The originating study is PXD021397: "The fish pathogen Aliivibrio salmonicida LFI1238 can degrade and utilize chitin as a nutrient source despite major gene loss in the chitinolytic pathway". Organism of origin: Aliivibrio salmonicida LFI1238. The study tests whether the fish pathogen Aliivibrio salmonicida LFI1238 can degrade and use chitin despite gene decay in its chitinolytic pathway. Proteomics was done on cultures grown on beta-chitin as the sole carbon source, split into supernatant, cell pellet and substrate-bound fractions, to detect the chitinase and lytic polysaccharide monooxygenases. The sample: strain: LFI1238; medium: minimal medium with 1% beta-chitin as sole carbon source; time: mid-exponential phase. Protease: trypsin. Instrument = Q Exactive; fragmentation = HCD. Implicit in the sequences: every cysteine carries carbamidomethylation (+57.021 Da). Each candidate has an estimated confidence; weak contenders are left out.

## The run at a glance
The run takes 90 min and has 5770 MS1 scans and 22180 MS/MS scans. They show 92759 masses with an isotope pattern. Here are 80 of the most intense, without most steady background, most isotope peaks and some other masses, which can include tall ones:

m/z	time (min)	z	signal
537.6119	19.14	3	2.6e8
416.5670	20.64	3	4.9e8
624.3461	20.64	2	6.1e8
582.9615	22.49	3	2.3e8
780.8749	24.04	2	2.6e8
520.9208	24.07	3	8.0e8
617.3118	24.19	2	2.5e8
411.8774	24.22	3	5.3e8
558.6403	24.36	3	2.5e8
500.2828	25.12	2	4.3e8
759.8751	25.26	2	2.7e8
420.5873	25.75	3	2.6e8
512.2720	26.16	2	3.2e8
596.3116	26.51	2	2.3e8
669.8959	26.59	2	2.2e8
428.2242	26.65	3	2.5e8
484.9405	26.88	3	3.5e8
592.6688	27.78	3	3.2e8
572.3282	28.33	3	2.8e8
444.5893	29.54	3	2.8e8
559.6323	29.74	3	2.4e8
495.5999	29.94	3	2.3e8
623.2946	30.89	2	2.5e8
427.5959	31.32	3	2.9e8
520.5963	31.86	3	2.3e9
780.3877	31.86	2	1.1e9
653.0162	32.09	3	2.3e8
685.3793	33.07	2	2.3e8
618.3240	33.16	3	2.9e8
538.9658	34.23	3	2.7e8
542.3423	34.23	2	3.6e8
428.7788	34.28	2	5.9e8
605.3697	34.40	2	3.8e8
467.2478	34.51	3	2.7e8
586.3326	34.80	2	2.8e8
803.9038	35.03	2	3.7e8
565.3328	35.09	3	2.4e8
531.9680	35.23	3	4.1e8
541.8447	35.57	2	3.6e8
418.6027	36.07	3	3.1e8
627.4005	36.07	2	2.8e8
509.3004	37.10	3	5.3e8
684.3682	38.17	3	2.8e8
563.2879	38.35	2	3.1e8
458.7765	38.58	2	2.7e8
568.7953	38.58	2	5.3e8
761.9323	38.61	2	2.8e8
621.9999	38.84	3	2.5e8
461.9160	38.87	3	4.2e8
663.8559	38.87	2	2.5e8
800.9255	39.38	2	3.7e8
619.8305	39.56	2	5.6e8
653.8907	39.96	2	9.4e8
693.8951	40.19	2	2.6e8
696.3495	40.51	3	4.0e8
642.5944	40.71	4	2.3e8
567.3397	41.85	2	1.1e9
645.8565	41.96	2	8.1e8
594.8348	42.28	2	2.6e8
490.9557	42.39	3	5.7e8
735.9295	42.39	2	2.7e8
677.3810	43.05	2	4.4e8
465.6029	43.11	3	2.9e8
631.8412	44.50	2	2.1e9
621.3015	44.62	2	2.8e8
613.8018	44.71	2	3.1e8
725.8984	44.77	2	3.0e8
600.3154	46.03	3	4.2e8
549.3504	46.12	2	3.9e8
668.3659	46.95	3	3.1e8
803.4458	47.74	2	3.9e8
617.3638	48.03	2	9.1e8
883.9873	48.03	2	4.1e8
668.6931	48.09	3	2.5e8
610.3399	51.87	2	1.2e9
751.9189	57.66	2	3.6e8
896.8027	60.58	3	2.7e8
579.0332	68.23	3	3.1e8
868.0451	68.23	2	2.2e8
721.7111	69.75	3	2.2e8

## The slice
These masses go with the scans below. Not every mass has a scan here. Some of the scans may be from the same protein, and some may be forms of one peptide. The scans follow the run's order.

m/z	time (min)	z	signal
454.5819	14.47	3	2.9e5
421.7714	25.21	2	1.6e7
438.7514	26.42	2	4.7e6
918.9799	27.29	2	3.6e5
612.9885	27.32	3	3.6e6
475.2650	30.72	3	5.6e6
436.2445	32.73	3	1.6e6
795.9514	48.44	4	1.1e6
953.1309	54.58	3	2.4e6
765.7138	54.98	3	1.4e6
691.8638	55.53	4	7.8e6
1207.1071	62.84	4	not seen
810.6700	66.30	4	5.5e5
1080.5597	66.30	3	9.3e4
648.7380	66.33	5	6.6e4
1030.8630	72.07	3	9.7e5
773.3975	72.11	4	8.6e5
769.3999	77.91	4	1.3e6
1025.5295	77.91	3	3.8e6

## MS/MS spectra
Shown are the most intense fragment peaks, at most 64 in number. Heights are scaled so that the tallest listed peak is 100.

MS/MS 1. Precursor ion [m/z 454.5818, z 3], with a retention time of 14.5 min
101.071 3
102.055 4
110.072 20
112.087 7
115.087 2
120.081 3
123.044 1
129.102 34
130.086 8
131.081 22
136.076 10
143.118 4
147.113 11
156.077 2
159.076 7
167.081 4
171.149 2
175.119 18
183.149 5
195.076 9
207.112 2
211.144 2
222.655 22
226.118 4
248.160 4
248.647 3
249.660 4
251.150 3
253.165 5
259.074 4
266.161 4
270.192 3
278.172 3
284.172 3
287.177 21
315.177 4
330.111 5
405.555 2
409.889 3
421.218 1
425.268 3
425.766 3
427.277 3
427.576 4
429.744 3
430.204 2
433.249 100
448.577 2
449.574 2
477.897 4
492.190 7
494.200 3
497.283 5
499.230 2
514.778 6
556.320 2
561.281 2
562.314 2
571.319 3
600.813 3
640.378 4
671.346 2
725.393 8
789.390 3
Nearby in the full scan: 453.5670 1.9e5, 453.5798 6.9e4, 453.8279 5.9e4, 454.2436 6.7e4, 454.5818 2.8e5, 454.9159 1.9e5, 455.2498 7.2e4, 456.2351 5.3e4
Matches:
1) IRGSM(ox)LDEIRR | very strong, 99%
Source protein: RNA polymerase sigma factor FliA (fliA, B6EJC0)
Ion assignments: 102.055 is E immonium, 112.087 is R-NH3 immonium, 175.119 is y1, 222.655 is y3 2+, 253.165 is b2-NH3, 270.192 is b2, 278.172 is y4-H2O 2+, 287.177 is y4 2+, 427.277 is y3-NH3, 433.249 is prec-CH4SO 3+, 448.577 is prec-H2O 3+, 497.283 is b5-CH4SO, 556.320 is y4-NH3, 561.281 is b5, 671.346 is y5-NH3, 725.393 is b7-CH4SO, 789.390 is b7

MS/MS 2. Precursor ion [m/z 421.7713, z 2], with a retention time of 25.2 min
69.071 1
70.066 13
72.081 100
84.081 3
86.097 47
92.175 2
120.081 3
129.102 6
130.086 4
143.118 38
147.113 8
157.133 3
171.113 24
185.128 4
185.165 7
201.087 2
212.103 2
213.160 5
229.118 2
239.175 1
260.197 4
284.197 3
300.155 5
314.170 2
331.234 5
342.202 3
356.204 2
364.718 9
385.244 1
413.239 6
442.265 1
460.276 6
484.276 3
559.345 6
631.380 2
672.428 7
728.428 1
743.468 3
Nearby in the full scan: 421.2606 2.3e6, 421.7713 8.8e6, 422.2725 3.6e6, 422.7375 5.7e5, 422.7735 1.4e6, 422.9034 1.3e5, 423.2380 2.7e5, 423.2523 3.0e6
Matches:
1) VALVEAIK | very strong, 99%
Source protein: RNA polymerase sigma factor FliA (fliA, B6EJC0)
Ion assignments: 72.081 is V immonium, 84.081 is K-NH3 immonium, 86.097 is L/I immonium, 129.102 is y1-H2O, 130.086 is y1-NH3, 143.118 is a2, 147.113 is y1, 157.133 is internal AL-CO, 171.113 is b2, 185.128 is internal AL, 185.165 is internal LV-CO, 201.087 is internal EA, 213.160 is internal LV, 229.118 is internal VE, 260.197 is y2, 284.197 is b3, 300.155 is internal VEA, 314.170 is internal EAI, 331.234 is y3, 342.202 is internal LVE, 413.239 is internal ALVE, 442.265 is y4-H2O, 460.276 is y4, 559.345 is y5, 672.428 is y6, 743.468 is y7

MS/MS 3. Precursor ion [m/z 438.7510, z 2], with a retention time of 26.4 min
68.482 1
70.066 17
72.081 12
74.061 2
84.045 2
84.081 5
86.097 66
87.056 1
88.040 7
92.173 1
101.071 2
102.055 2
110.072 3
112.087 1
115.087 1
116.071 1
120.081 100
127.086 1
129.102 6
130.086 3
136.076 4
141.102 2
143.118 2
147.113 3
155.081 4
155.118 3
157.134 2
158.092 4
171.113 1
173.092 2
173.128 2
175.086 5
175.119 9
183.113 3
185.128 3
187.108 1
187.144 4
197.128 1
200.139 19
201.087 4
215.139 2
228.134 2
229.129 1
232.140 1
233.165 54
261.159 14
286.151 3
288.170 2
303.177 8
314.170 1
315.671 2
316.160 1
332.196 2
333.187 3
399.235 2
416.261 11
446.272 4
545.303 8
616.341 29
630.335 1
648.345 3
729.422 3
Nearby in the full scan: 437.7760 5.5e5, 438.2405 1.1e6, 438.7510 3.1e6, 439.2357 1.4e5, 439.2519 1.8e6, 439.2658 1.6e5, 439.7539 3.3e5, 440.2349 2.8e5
Matches:
1) FLAELGAR | very strong, 99%
Source protein: Uncharacterized protein (VSAL_p840_22, B6ESZ3)
Ion assignments: 84.045 is E-H2O immonium, 86.097 is L/I immonium, 102.055 is E immonium, 112.087 is R-NH3 immonium, 120.081 is F immonium, 143.118 is internal LG-CO, 157.134 is internal LA-CO, 158.092 is y1-NH3, 171.113 is internal LG, 173.092 is internal AE-CO, 175.119 is y1, 185.128 is internal LA, 201.087 is internal AE, 229.129 is y2-NH3, 233.165 is a2, 261.159 is b2, 286.151 is y3-NH3, 303.177 is y3, 314.170 is internal LAE, 332.196 is b3, 399.235 is y4-NH3, 416.261 is y4, 545.303 is y5, 616.341 is y6, 729.422 is y7

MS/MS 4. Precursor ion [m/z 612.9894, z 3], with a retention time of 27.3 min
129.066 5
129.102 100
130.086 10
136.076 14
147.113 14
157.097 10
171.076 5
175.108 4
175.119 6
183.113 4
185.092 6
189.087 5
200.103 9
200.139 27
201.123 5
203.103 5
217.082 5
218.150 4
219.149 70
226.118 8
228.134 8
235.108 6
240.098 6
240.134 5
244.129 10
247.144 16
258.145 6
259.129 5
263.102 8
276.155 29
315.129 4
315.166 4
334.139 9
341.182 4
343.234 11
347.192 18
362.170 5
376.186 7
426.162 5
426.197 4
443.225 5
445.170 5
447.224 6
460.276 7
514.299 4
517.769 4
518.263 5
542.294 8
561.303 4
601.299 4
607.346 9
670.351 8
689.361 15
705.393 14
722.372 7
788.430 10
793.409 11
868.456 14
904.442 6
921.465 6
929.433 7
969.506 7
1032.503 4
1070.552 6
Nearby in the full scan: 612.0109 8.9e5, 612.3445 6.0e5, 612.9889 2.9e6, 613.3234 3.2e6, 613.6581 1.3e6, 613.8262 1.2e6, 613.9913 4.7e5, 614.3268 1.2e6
Matches:
1) FVDKAQVQQADFLAKE | very strong, 99%
Source protein: Uncharacterized protein (VSAL_p840_22, B6ESZ3)
Ion assignments: 219.149 is a2, 247.144 is b2, 258.145 is y2-H2O, 259.129 is y2-NH3, 276.155 is y2, 315.129 is internal QAD, 315.166 is internal DKA, 334.139 is internal ADF, 347.192 is y3, 362.170 is b3, 376.186 is internal DFL, 443.225 is internal DKAQ, 447.224 is internal ADFL, 460.276 is y4, 561.303 is b5, 607.346 is y5, 689.361 is b6, 722.372 is y6, 788.430 is b7, 793.409 is y7, 904.442 is y8-NH3, 921.465 is y8, 1032.503 is y9-NH3
Apparently also in the isolation window: GVTTYTFNPVK (2+, m/z 613.83): 147.113 is y1, 157.097 is b2, 343.234 is y3, 705.393 is y6, 868.456 is y7, 969.506 is y8, 1070.552 is y9

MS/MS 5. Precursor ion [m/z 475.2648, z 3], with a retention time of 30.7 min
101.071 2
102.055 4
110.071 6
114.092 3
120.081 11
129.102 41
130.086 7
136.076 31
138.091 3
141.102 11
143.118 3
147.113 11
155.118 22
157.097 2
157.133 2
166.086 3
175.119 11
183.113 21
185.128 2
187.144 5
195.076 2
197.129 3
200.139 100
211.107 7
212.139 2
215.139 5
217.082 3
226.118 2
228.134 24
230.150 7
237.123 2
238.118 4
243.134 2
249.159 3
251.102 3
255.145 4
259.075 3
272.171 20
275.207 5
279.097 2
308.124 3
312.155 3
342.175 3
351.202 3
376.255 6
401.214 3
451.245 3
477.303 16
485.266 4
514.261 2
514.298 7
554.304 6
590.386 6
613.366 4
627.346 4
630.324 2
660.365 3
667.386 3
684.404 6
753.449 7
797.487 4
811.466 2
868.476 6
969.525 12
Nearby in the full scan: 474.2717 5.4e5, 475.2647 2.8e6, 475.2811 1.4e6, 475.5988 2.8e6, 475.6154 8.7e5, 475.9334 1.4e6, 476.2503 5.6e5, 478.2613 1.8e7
Matches:
1) NINLTDYLTTKK | very strong, 99%
Source protein: Membrane protein (VSAL_I0101, B6EP60)
Ion assignments: 129.102 is y1-H2O, 130.086 is y1-NH3, 136.076 is Y immonium, 147.113 is y1, 187.144 is internal LT-CO, 197.129 is internal LT-H2O, 200.139 is a2, 211.107 is b2-NH3, 215.139 is internal LT, 217.082 is internal TD, 228.134 is b2, 230.150 is y4-H2O 2+, 251.102 is internal DY-CO, 275.207 is y2, 279.097 is internal DY, 342.175 is b3, 376.255 is y3, 477.303 is y4, 485.266 is y8 2+, 590.386 is y5, 753.449 is y6, 868.476 is y7, 969.525 is y8

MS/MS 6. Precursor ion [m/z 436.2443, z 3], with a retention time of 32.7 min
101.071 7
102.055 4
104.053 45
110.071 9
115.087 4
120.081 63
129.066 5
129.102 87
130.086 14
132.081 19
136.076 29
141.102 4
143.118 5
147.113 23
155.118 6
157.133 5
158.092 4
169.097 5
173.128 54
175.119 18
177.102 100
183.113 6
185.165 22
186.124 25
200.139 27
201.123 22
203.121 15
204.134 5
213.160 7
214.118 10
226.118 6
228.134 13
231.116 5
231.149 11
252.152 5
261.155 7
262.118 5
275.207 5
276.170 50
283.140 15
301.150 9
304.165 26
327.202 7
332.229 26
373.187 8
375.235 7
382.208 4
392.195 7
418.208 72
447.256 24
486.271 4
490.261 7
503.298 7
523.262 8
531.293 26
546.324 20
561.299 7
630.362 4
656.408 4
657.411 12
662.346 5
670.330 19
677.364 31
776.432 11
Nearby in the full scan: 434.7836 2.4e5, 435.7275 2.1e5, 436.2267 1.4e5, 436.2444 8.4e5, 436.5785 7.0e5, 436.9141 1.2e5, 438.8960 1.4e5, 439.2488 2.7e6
Matches: unknown

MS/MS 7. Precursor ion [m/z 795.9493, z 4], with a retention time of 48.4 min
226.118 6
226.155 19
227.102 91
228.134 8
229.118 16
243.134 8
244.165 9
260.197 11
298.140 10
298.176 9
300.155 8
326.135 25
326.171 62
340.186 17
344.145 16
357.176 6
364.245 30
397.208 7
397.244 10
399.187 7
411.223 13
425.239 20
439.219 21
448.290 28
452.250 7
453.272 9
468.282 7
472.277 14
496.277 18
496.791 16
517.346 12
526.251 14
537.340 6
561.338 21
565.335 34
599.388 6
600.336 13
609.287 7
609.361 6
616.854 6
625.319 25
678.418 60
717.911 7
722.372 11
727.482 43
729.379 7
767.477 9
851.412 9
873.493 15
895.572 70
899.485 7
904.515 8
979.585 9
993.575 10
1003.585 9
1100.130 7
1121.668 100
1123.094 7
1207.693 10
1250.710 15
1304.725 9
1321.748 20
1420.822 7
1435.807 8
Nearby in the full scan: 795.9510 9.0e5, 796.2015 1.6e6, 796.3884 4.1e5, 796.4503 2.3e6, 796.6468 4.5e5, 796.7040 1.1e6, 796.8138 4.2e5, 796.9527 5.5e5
Matches:
1) EVDLSTIPKPEIIPEVVAEPEPAPITIRK | strong, 90%
Source protein: Membrane protein (VSAL_I0101, B6EP60)
Ion assignments: 226.155 is internal PK, 227.102 is internal PE, 229.118 is b2, 243.134 is internal EI, 298.140 is internal AEP, 300.155 is internal VAE, 326.135 is b3-H2O, 326.171 is internal PEV, 340.186 is internal PEI, 344.145 is b3, 364.245 is y6 2+, 397.208 is internal VAEP, 425.239 is internal PEVV, 439.219 is b4-H2O, 448.290 is y8 2+, 452.250 is internal PKPE, 453.272 is internal PEII, 468.282 is internal KPEI, 496.277 is internal PEVVA, 517.346 is y4, 526.251 is b5-H2O, 561.338 is y10 2+, 565.335 is internal PKPEI, 616.854 is y11-H2O 2+, 625.319 is internal PEVVAE, 678.418 is internal PKPEII, 727.482 is y6, 873.493 is y16 2+, 895.572 is y8, 1121.668 is y10, 1250.710 is y11, 1321.748 is y12, 1420.822 is y13, 1435.807 is b13

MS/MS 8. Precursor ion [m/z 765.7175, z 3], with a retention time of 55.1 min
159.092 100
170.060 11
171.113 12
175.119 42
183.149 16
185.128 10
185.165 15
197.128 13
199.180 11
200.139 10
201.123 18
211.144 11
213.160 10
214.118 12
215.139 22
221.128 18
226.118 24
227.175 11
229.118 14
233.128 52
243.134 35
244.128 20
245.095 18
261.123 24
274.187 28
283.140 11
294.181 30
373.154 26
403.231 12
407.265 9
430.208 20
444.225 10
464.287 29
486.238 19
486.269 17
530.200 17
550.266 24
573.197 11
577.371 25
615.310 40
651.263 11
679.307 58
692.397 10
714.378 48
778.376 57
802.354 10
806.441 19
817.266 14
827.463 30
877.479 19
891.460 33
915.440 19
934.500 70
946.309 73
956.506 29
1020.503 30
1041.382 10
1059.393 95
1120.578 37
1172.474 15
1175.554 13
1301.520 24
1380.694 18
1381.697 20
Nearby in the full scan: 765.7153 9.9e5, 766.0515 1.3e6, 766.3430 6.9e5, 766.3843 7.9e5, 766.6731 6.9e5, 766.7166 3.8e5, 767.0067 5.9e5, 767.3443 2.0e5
Matches:
1) DKWPM(ox)QLPYWGANDLGLFK | very strong, 99%
Source protein: Membrane protein (VSAL_I0101, B6EP60)
Ion assignments: 159.092 is W immonium, 226.118 is b2-H2O, 244.128 is b2, 294.181 is y2, 373.154 is internal PM(ox)Q, 407.265 is y3, 430.208 is b3, 464.287 is y4, 486.238 is internal PM(ox)QL, 577.371 is y5, 692.397 is y6, 802.354 is b6, 806.441 is y7, 877.479 is y8, 915.440 is b7, 934.500 is y9, 1120.578 is y10, 1175.554 is b9, 1380.694 is y12, 1381.697 is y12 isotope

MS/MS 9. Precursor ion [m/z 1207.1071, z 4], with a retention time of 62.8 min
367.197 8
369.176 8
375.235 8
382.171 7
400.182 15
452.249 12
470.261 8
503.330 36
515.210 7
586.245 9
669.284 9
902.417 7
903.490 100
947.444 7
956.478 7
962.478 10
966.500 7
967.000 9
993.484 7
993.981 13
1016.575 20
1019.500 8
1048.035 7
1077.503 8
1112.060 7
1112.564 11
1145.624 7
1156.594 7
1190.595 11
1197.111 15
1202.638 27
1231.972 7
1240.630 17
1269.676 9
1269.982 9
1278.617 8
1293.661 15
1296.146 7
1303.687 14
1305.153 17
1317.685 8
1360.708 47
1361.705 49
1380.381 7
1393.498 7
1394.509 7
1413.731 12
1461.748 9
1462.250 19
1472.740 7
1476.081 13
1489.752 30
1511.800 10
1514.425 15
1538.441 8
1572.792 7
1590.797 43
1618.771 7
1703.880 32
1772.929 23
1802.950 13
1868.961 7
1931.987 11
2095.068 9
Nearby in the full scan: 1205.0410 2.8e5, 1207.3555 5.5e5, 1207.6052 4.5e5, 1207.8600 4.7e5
Matches: unidentified

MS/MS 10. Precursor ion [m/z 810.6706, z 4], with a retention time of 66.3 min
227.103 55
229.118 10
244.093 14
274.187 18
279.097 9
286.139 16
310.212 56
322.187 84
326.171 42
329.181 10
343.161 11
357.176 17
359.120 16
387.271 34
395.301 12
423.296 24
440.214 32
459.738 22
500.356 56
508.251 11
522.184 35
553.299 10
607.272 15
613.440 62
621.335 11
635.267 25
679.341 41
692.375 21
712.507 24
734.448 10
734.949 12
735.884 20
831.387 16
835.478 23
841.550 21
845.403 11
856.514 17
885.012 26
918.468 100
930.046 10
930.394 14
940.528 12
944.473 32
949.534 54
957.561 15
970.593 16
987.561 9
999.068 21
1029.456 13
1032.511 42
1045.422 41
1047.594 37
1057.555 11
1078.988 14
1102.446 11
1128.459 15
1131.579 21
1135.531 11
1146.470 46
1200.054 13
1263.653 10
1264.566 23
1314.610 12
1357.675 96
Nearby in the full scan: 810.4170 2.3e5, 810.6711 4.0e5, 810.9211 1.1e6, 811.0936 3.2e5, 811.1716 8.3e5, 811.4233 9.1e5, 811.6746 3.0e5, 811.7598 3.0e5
Matches:
1) LWDREDDDTPVEVSDREVLEEVLLLVR | very strong, 99%
Source protein: Uncharacterized protein (VSAL_p840_22, B6ESZ3)
Ion assignments: 274.187 is y2, 326.171 is internal PVE, 387.271 is y3, 500.356 is y4, 613.440 is y5, 712.507 is y6, 734.448 is y12 2+, 734.949 is y12 2+ isotope, 835.478 is y14 2+, 841.550 is y7, 885.012 is y15 2+, 930.394 is b7, 940.528 is y16-H2O 2+, 949.534 is y16 2+, 970.593 is y8, 999.068 is y17 2+, 1029.456 is b17 2+, 1045.422 is b8, 1047.594 is y18 2+, 1078.988 is b18 2+, 1128.459 is b9-H2O, 1135.531 is b19 2+, 1146.470 is b9, 1200.054 is b20 2+, 1264.566 is b21 2+

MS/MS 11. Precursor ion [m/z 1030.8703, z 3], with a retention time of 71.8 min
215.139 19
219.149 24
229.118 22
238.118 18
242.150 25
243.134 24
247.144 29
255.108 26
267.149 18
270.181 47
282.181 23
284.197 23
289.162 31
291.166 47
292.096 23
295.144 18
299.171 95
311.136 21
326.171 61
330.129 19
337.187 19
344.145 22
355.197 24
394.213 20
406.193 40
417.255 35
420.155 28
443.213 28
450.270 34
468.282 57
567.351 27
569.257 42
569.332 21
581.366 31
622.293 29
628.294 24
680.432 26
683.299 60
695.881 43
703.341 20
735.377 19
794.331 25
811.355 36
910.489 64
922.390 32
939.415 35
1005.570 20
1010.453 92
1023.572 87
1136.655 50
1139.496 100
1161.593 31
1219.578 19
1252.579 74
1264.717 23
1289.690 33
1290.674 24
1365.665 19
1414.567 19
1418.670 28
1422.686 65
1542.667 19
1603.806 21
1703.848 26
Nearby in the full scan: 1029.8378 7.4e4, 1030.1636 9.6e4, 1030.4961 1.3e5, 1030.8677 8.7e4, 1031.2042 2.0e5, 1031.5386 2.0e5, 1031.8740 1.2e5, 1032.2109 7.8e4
Matches:
1) LPASVLVDDLIQSGM(ox)IGLLEAQQNYDGSK | strong, 90%
Source protein: RNA polymerase sigma factor FliA (fliA, B6EJC0)
Ion assignments: 215.139 is internal LE-CO, 229.118 is internal DL, 242.150 is internal IQ, 243.134 is internal LE, 282.181 is b3, 284.197 is internal IGL, 291.166 is y3, 292.096 is internal SGM(ox), 330.129 is internal VDD, 344.145 is internal DDL, 355.197 is internal PASV, 406.193 is y4, 420.155 is internal QSGM(ox), 443.213 is internal LVDD, 450.270 is b5-H2O, 468.282 is b5, 567.351 is internal PASVLV, 569.257 is y5, 581.366 is b6, 680.432 is b7, 683.299 is y6, 794.331 is y7-NH3, 811.355 is y7, 910.489 is b9, 922.390 is y8-NH3, 939.415 is y8, 1005.570 is b10-H2O, 1010.453 is y9, 1023.572 is b10, 1136.655 is b11, 1139.496 is y10, 1252.579 is y11, 1264.717 is b12, 1365.665 is y12, 1422.686 is y13

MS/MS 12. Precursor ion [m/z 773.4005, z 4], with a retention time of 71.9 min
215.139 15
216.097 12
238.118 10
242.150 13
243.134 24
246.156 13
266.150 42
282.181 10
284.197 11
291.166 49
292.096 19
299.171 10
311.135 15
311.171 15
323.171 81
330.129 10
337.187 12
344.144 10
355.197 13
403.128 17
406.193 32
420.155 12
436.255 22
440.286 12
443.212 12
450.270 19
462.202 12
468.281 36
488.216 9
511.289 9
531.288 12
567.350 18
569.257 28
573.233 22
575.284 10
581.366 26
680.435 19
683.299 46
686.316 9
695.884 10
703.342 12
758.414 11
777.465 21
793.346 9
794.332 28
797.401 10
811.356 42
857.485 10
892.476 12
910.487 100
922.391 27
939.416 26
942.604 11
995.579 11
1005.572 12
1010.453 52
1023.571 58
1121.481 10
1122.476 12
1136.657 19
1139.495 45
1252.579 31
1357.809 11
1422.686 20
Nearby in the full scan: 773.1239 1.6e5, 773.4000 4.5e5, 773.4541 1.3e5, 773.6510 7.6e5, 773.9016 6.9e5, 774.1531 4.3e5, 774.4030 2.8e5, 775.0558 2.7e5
The same neutral mass as scan 11, at another charge and at about the same time. Recurring here: scan 11's y5, y6, y7, y8, y9, y10, y11 and y13.
Matches:
1) LPASVLVDDLIQSGM(ox)IGLLEAQQNYDGSK | very strong, 99%
Source protein: RNA polymerase sigma factor FliA (fliA, B6EJC0)
Ion assignments: 215.139 is internal LE-CO, 216.097 is internal QS, 242.150 is internal IQ, 243.134 is internal LE, 282.181 is b3, 284.197 is internal IGL, 291.166 is y3, 292.096 is internal SGM(ox), 330.129 is internal VDD, 344.144 is internal DDL, 355.197 is internal PASV, 406.193 is y4, 420.155 is internal QSGM(ox), 440.286 is a5, 443.212 is internal LVDD, 450.270 is b5-H2O, 468.281 is b5, 567.350 is internal PASVLV, 569.257 is y5, 581.366 is b6, 680.435 is b7, 683.299 is y6, 793.346 is y7-H2O, 794.332 is y7-NH3, 811.356 is y7, 892.476 is b9-H2O, 910.487 is b9, 922.391 is y8-NH3, 939.416 is y8, 995.579 is a10, 1010.453 is y9, 1023.571 is b10, 1121.481 is y10-H2O, 1122.476 is y10-NH3, 1136.657 is b11, 1139.495 is y10, 1252.579 is y11, 1422.686 is y13

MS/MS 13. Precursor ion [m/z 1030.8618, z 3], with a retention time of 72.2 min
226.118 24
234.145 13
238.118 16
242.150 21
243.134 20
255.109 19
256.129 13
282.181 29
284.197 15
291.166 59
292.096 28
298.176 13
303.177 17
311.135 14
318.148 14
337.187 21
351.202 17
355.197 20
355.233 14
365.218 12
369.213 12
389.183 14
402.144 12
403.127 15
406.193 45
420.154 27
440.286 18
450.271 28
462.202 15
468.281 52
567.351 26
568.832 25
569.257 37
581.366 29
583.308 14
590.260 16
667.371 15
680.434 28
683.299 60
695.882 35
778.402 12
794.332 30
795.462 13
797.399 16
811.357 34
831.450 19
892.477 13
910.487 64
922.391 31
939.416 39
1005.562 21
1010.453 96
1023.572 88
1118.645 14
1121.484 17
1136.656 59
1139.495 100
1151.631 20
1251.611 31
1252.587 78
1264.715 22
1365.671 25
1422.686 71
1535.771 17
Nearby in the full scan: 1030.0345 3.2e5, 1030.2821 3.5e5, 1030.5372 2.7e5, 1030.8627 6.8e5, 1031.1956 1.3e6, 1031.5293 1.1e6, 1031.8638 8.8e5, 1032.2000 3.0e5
Same neutral mass as scan 12, in a different charge state and at about the same time. The peaks in common include that scan's y5, y6, y7, y8, y9, y10, y11 and y13.
Matches:
1) LPASVLVDDLIQSGM(ox)IGLLEAQQNYDGSK | very strong, 99%
Source protein: RNA polymerase sigma factor FliA (fliA, B6EJC0)
Ion assignments: 234.145 is y2, 238.118 is internal PAS-H2O, 242.150 is internal IQ, 243.134 is internal LE, 256.129 is internal PAS, 282.181 is b3, 284.197 is internal IGL, 291.166 is y3, 292.096 is internal SGM(ox), 318.148 is internal GM(ox)I, 351.202 is b4-H2O, 355.197 is internal PASV, 355.233 is internal LIQ, 369.213 is b4, 406.193 is y4, 420.154 is internal QSGM(ox), 440.286 is a5, 450.271 is b5-H2O, 468.281 is b5, 567.351 is internal PASVLV, 569.257 is y5, 581.366 is b6, 680.434 is b7, 683.299 is y6, 794.332 is y7-NH3, 795.462 is b8, 811.357 is y7, 892.477 is b9-H2O, 910.487 is b9, 922.391 is y8-NH3, 939.416 is y8, 1005.562 is b10-H2O, 1010.453 is y9, 1023.572 is b10, 1118.645 is b11-H2O, 1121.484 is y10-H2O, 1136.656 is b11, 1139.495 is y10, 1252.587 is y11, 1264.715 is b12, 1365.671 is y12, 1422.686 is y13, 1535.771 is y14

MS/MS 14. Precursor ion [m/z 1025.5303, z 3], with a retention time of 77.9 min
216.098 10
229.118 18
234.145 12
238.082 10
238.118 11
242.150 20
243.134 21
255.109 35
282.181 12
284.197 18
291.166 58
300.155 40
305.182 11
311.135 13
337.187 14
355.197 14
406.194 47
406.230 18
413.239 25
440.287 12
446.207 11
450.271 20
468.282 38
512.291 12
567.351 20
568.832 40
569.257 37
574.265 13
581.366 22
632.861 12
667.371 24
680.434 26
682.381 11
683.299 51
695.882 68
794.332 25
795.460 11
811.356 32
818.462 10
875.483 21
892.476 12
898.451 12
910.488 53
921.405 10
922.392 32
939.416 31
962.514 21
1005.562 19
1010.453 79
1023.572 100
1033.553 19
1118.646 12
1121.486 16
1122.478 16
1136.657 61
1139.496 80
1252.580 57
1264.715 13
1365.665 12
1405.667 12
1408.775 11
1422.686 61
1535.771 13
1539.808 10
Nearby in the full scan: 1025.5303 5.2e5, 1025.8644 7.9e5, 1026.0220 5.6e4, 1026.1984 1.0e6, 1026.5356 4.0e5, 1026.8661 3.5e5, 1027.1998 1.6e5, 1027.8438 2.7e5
Relative to scan 13, this peptide measures about 15.99 Da lighter. Shared peaks include that scan's y7, y8, y9, y10, y11, y12, y13 and y14.
Matches:
1) LPASVLVDDLIQSGMIGLLEAQQNYDGSK | very strong, 99%
Source protein: RNA polymerase sigma factor FliA (fliA, B6EJC0)
Ion assignments: 216.098 is internal QS, 229.118 is internal DL, 234.145 is y2, 242.150 is internal IQ, 243.134 is internal LE, 282.181 is b3, 284.197 is internal IGL, 291.166 is y3, 355.197 is internal PASV, 406.194 is y4, 413.239 is internal GLLE, 440.287 is a5, 450.271 is b5-H2O, 468.282 is b5, 567.351 is internal PASVLV, 569.257 is y5, 581.366 is b6, 680.434 is b7, 683.299 is y6, 794.332 is y7-NH3, 795.460 is b8, 811.356 is y7, 892.476 is b9-H2O, 910.488 is b9, 921.405 is y8-H2O, 922.392 is y8-NH3, 939.416 is y8, 1005.562 is b10-H2O, 1010.453 is y9, 1023.572 is b10, 1118.646 is b11-H2O, 1121.486 is y10-H2O, 1122.478 is y10-NH3, 1136.657 is b11, 1139.496 is y10, 1252.580 is y11, 1264.715 is b12, 1365.665 is y12, 1405.667 is y13-NH3, 1408.775 is b14, 1422.686 is y13, 1535.771 is y14, 1539.808 is b15

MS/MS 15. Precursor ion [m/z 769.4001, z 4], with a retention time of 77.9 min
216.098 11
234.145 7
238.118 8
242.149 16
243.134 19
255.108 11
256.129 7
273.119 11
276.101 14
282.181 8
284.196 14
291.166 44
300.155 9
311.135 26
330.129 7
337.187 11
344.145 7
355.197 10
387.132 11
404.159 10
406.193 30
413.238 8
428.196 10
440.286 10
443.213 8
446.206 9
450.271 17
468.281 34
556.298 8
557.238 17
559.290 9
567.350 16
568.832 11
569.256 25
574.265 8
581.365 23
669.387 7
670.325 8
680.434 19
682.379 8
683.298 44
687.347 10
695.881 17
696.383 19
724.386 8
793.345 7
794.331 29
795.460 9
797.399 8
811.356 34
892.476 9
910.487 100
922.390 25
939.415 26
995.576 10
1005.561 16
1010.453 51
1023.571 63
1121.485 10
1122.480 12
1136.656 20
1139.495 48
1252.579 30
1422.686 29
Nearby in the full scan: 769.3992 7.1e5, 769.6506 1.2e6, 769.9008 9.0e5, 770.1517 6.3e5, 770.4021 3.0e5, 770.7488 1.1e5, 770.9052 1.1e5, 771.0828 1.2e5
Same neutral mass as scan 14, at another charge and at about the same time. The peaks in common include scan 14's y5, y6, y7, y8, y9, y10, y11 and y13.
Matches:
1) LPASVLVDDLIQSGMIGLLEAQQNYDGSK | very strong, 99%
Source protein: RNA polymerase sigma factor FliA (fliA, B6EJC0)
Ion assignments: 216.098 is internal QS, 234.145 is y2, 238.118 is internal PAS-H2O, 242.149 is internal IQ, 243.134 is internal LE, 255.108 is internal QSG-H2O, 256.129 is internal PAS, 273.119 is internal QSG, 276.101 is internal SGM, 282.181 is b3, 284.196 is internal IGL, 291.166 is y3, 330.129 is internal VDD, 344.145 is internal DDL, 355.197 is internal PASV, 404.159 is internal QSGM, 406.193 is y4, 413.238 is internal GLLE, 440.286 is a5, 443.213 is internal LVDD, 450.271 is b5-H2O, 468.281 is b5, 567.350 is internal PASVLV, 569.256 is y5, 581.365 is b6, 680.434 is b7, 683.298 is y6, 793.345 is y7-H2O, 794.331 is y7-NH3, 795.460 is b8, 811.356 is y7, 892.476 is b9-H2O, 910.487 is b9, 922.390 is y8-NH3, 939.415 is y8, 995.576 is a10, 1005.561 is b10-H2O, 1010.453 is y9, 1023.571 is b10, 1121.485 is y10-H2O, 1122.480 is y10-H2O isotope, 1136.656 is b11, 1139.495 is y10, 1252.579 is y11, 1422.686 is y13

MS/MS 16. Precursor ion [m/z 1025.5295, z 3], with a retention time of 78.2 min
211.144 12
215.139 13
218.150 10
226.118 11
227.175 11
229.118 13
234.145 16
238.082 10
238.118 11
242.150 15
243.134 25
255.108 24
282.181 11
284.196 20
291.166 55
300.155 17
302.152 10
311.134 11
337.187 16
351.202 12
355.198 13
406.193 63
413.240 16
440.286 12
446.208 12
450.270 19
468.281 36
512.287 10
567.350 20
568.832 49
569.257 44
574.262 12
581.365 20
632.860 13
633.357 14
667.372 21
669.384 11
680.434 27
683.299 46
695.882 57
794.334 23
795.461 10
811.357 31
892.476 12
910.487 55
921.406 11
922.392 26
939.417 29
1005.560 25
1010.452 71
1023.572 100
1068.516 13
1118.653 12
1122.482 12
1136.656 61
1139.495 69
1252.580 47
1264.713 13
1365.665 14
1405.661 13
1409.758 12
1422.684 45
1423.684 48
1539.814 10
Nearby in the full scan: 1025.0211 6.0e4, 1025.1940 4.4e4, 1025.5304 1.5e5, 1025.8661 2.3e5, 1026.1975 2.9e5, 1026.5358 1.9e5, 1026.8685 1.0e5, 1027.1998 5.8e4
Same precursor as scan 14 and at about the same time. Recurring here: that scan's y6, y7, y8, y9, y10, y11, y12 and y13.
Matches:
1) LPASVLVDDLIQSGMIGLLEAQQNYDGSK | very strong, 99%
Source protein: RNA polymerase sigma factor FliA (fliA, B6EJC0)
Ion assignments: 211.144 is b2, 215.139 is internal LE-CO, 227.175 is internal LI, 229.118 is internal DL, 234.145 is y2, 242.150 is internal IQ, 243.134 is internal LE, 282.181 is b3, 284.196 is internal IGL, 291.166 is y3, 302.152 is internal GMI, 351.202 is b4-H2O, 355.198 is internal PASV, 406.193 is y4, 413.240 is internal GLLE, 440.286 is a5, 450.270 is b5-H2O, 468.281 is b5, 567.350 is internal PASVLV, 569.257 is y5, 581.365 is b6, 680.434 is b7, 683.299 is y6, 794.334 is y7-NH3, 795.461 is b8, 811.357 is y7, 892.476 is b9-H2O, 910.487 is b9, 921.406 is y8-H2O, 922.392 is y8-NH3, 939.417 is y8, 1005.560 is b10-H2O, 1010.452 is y9, 1023.572 is b10, 1118.653 is b11-H2O, 1136.656 is b11, 1139.495 is y10, 1252.580 is y11, 1264.713 is b12, 1365.665 is y12, 1405.661 is y13-NH3, 1422.684 is y13, 1423.684 is y13 isotope, 1539.814 is b15

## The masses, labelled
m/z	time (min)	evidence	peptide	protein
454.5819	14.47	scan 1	IRGSM(ox)LDEIRR	fliA
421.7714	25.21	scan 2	VALVEAIK	fliA
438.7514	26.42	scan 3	FLAELGAR	Uncharacterized protein (B6ESZ3)
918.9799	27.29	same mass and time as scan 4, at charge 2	FVDKAQVQQADFLAKE	Uncharacterized protein (B6ESZ3)
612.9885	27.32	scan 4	FVDKAQVQQADFLAKE	Uncharacterized protein (B6ESZ3)
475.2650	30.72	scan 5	NINLTDYLTTKK	Membrane protein (B6EP60)
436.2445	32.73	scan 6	not assigned	-
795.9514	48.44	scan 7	EVDLSTIPKPEIIPEVVAEPEPAPITIRK	Membrane protein (B6EP60)
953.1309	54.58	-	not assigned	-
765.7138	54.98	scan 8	DKWPM(ox)QLPYWGANDLGLFK	Membrane protein (B6EP60)
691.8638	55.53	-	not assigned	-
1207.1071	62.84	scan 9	not assigned	-
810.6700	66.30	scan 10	LWDREDDDTPVEVSDREVLEEVLLLVR	Uncharacterized protein (B6ESZ3)
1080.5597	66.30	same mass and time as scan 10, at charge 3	LWDREDDDTPVEVSDREVLEEVLLLVR	Uncharacterized protein (B6ESZ3)
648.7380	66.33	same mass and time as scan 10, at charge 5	LWDREDDDTPVEVSDREVLEEVLLLVR	Uncharacterized protein (B6ESZ3)
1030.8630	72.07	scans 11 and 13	LPASVLVDDLIQSGM(ox)IGLLEAQQNYDGSK	fliA
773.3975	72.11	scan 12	LPASVLVDDLIQSGM(ox)IGLLEAQQNYDGSK	fliA
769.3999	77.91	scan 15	LPASVLVDDLIQSGMIGLLEAQQNYDGSK	fliA
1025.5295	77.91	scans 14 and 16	LPASVLVDDLIQSGMIGLLEAQQNYDGSK	fliA

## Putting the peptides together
- Scans 1, 2, 11, 12, 13, 14, 15 and 16: 3 peptides of RNA polymerase sigma factor FliA (fliA, B6EJC0). These scans cover residues 38-66, 78-88 and 181-188 of its 243 residues.
- Scans 3, 4 and 10: 3 peptides of Uncharacterized protein (VSAL_p840_22, B6ESZ3). These scans cover residues 35-69 and 102-117 of its 117 residues.
- Scans 5, 7 and 8: 3 peptides of Membrane protein (VSAL_I0101, B6EP60). These scans cover residues 27-38, 150-178 and 244-262 of its 292 residues.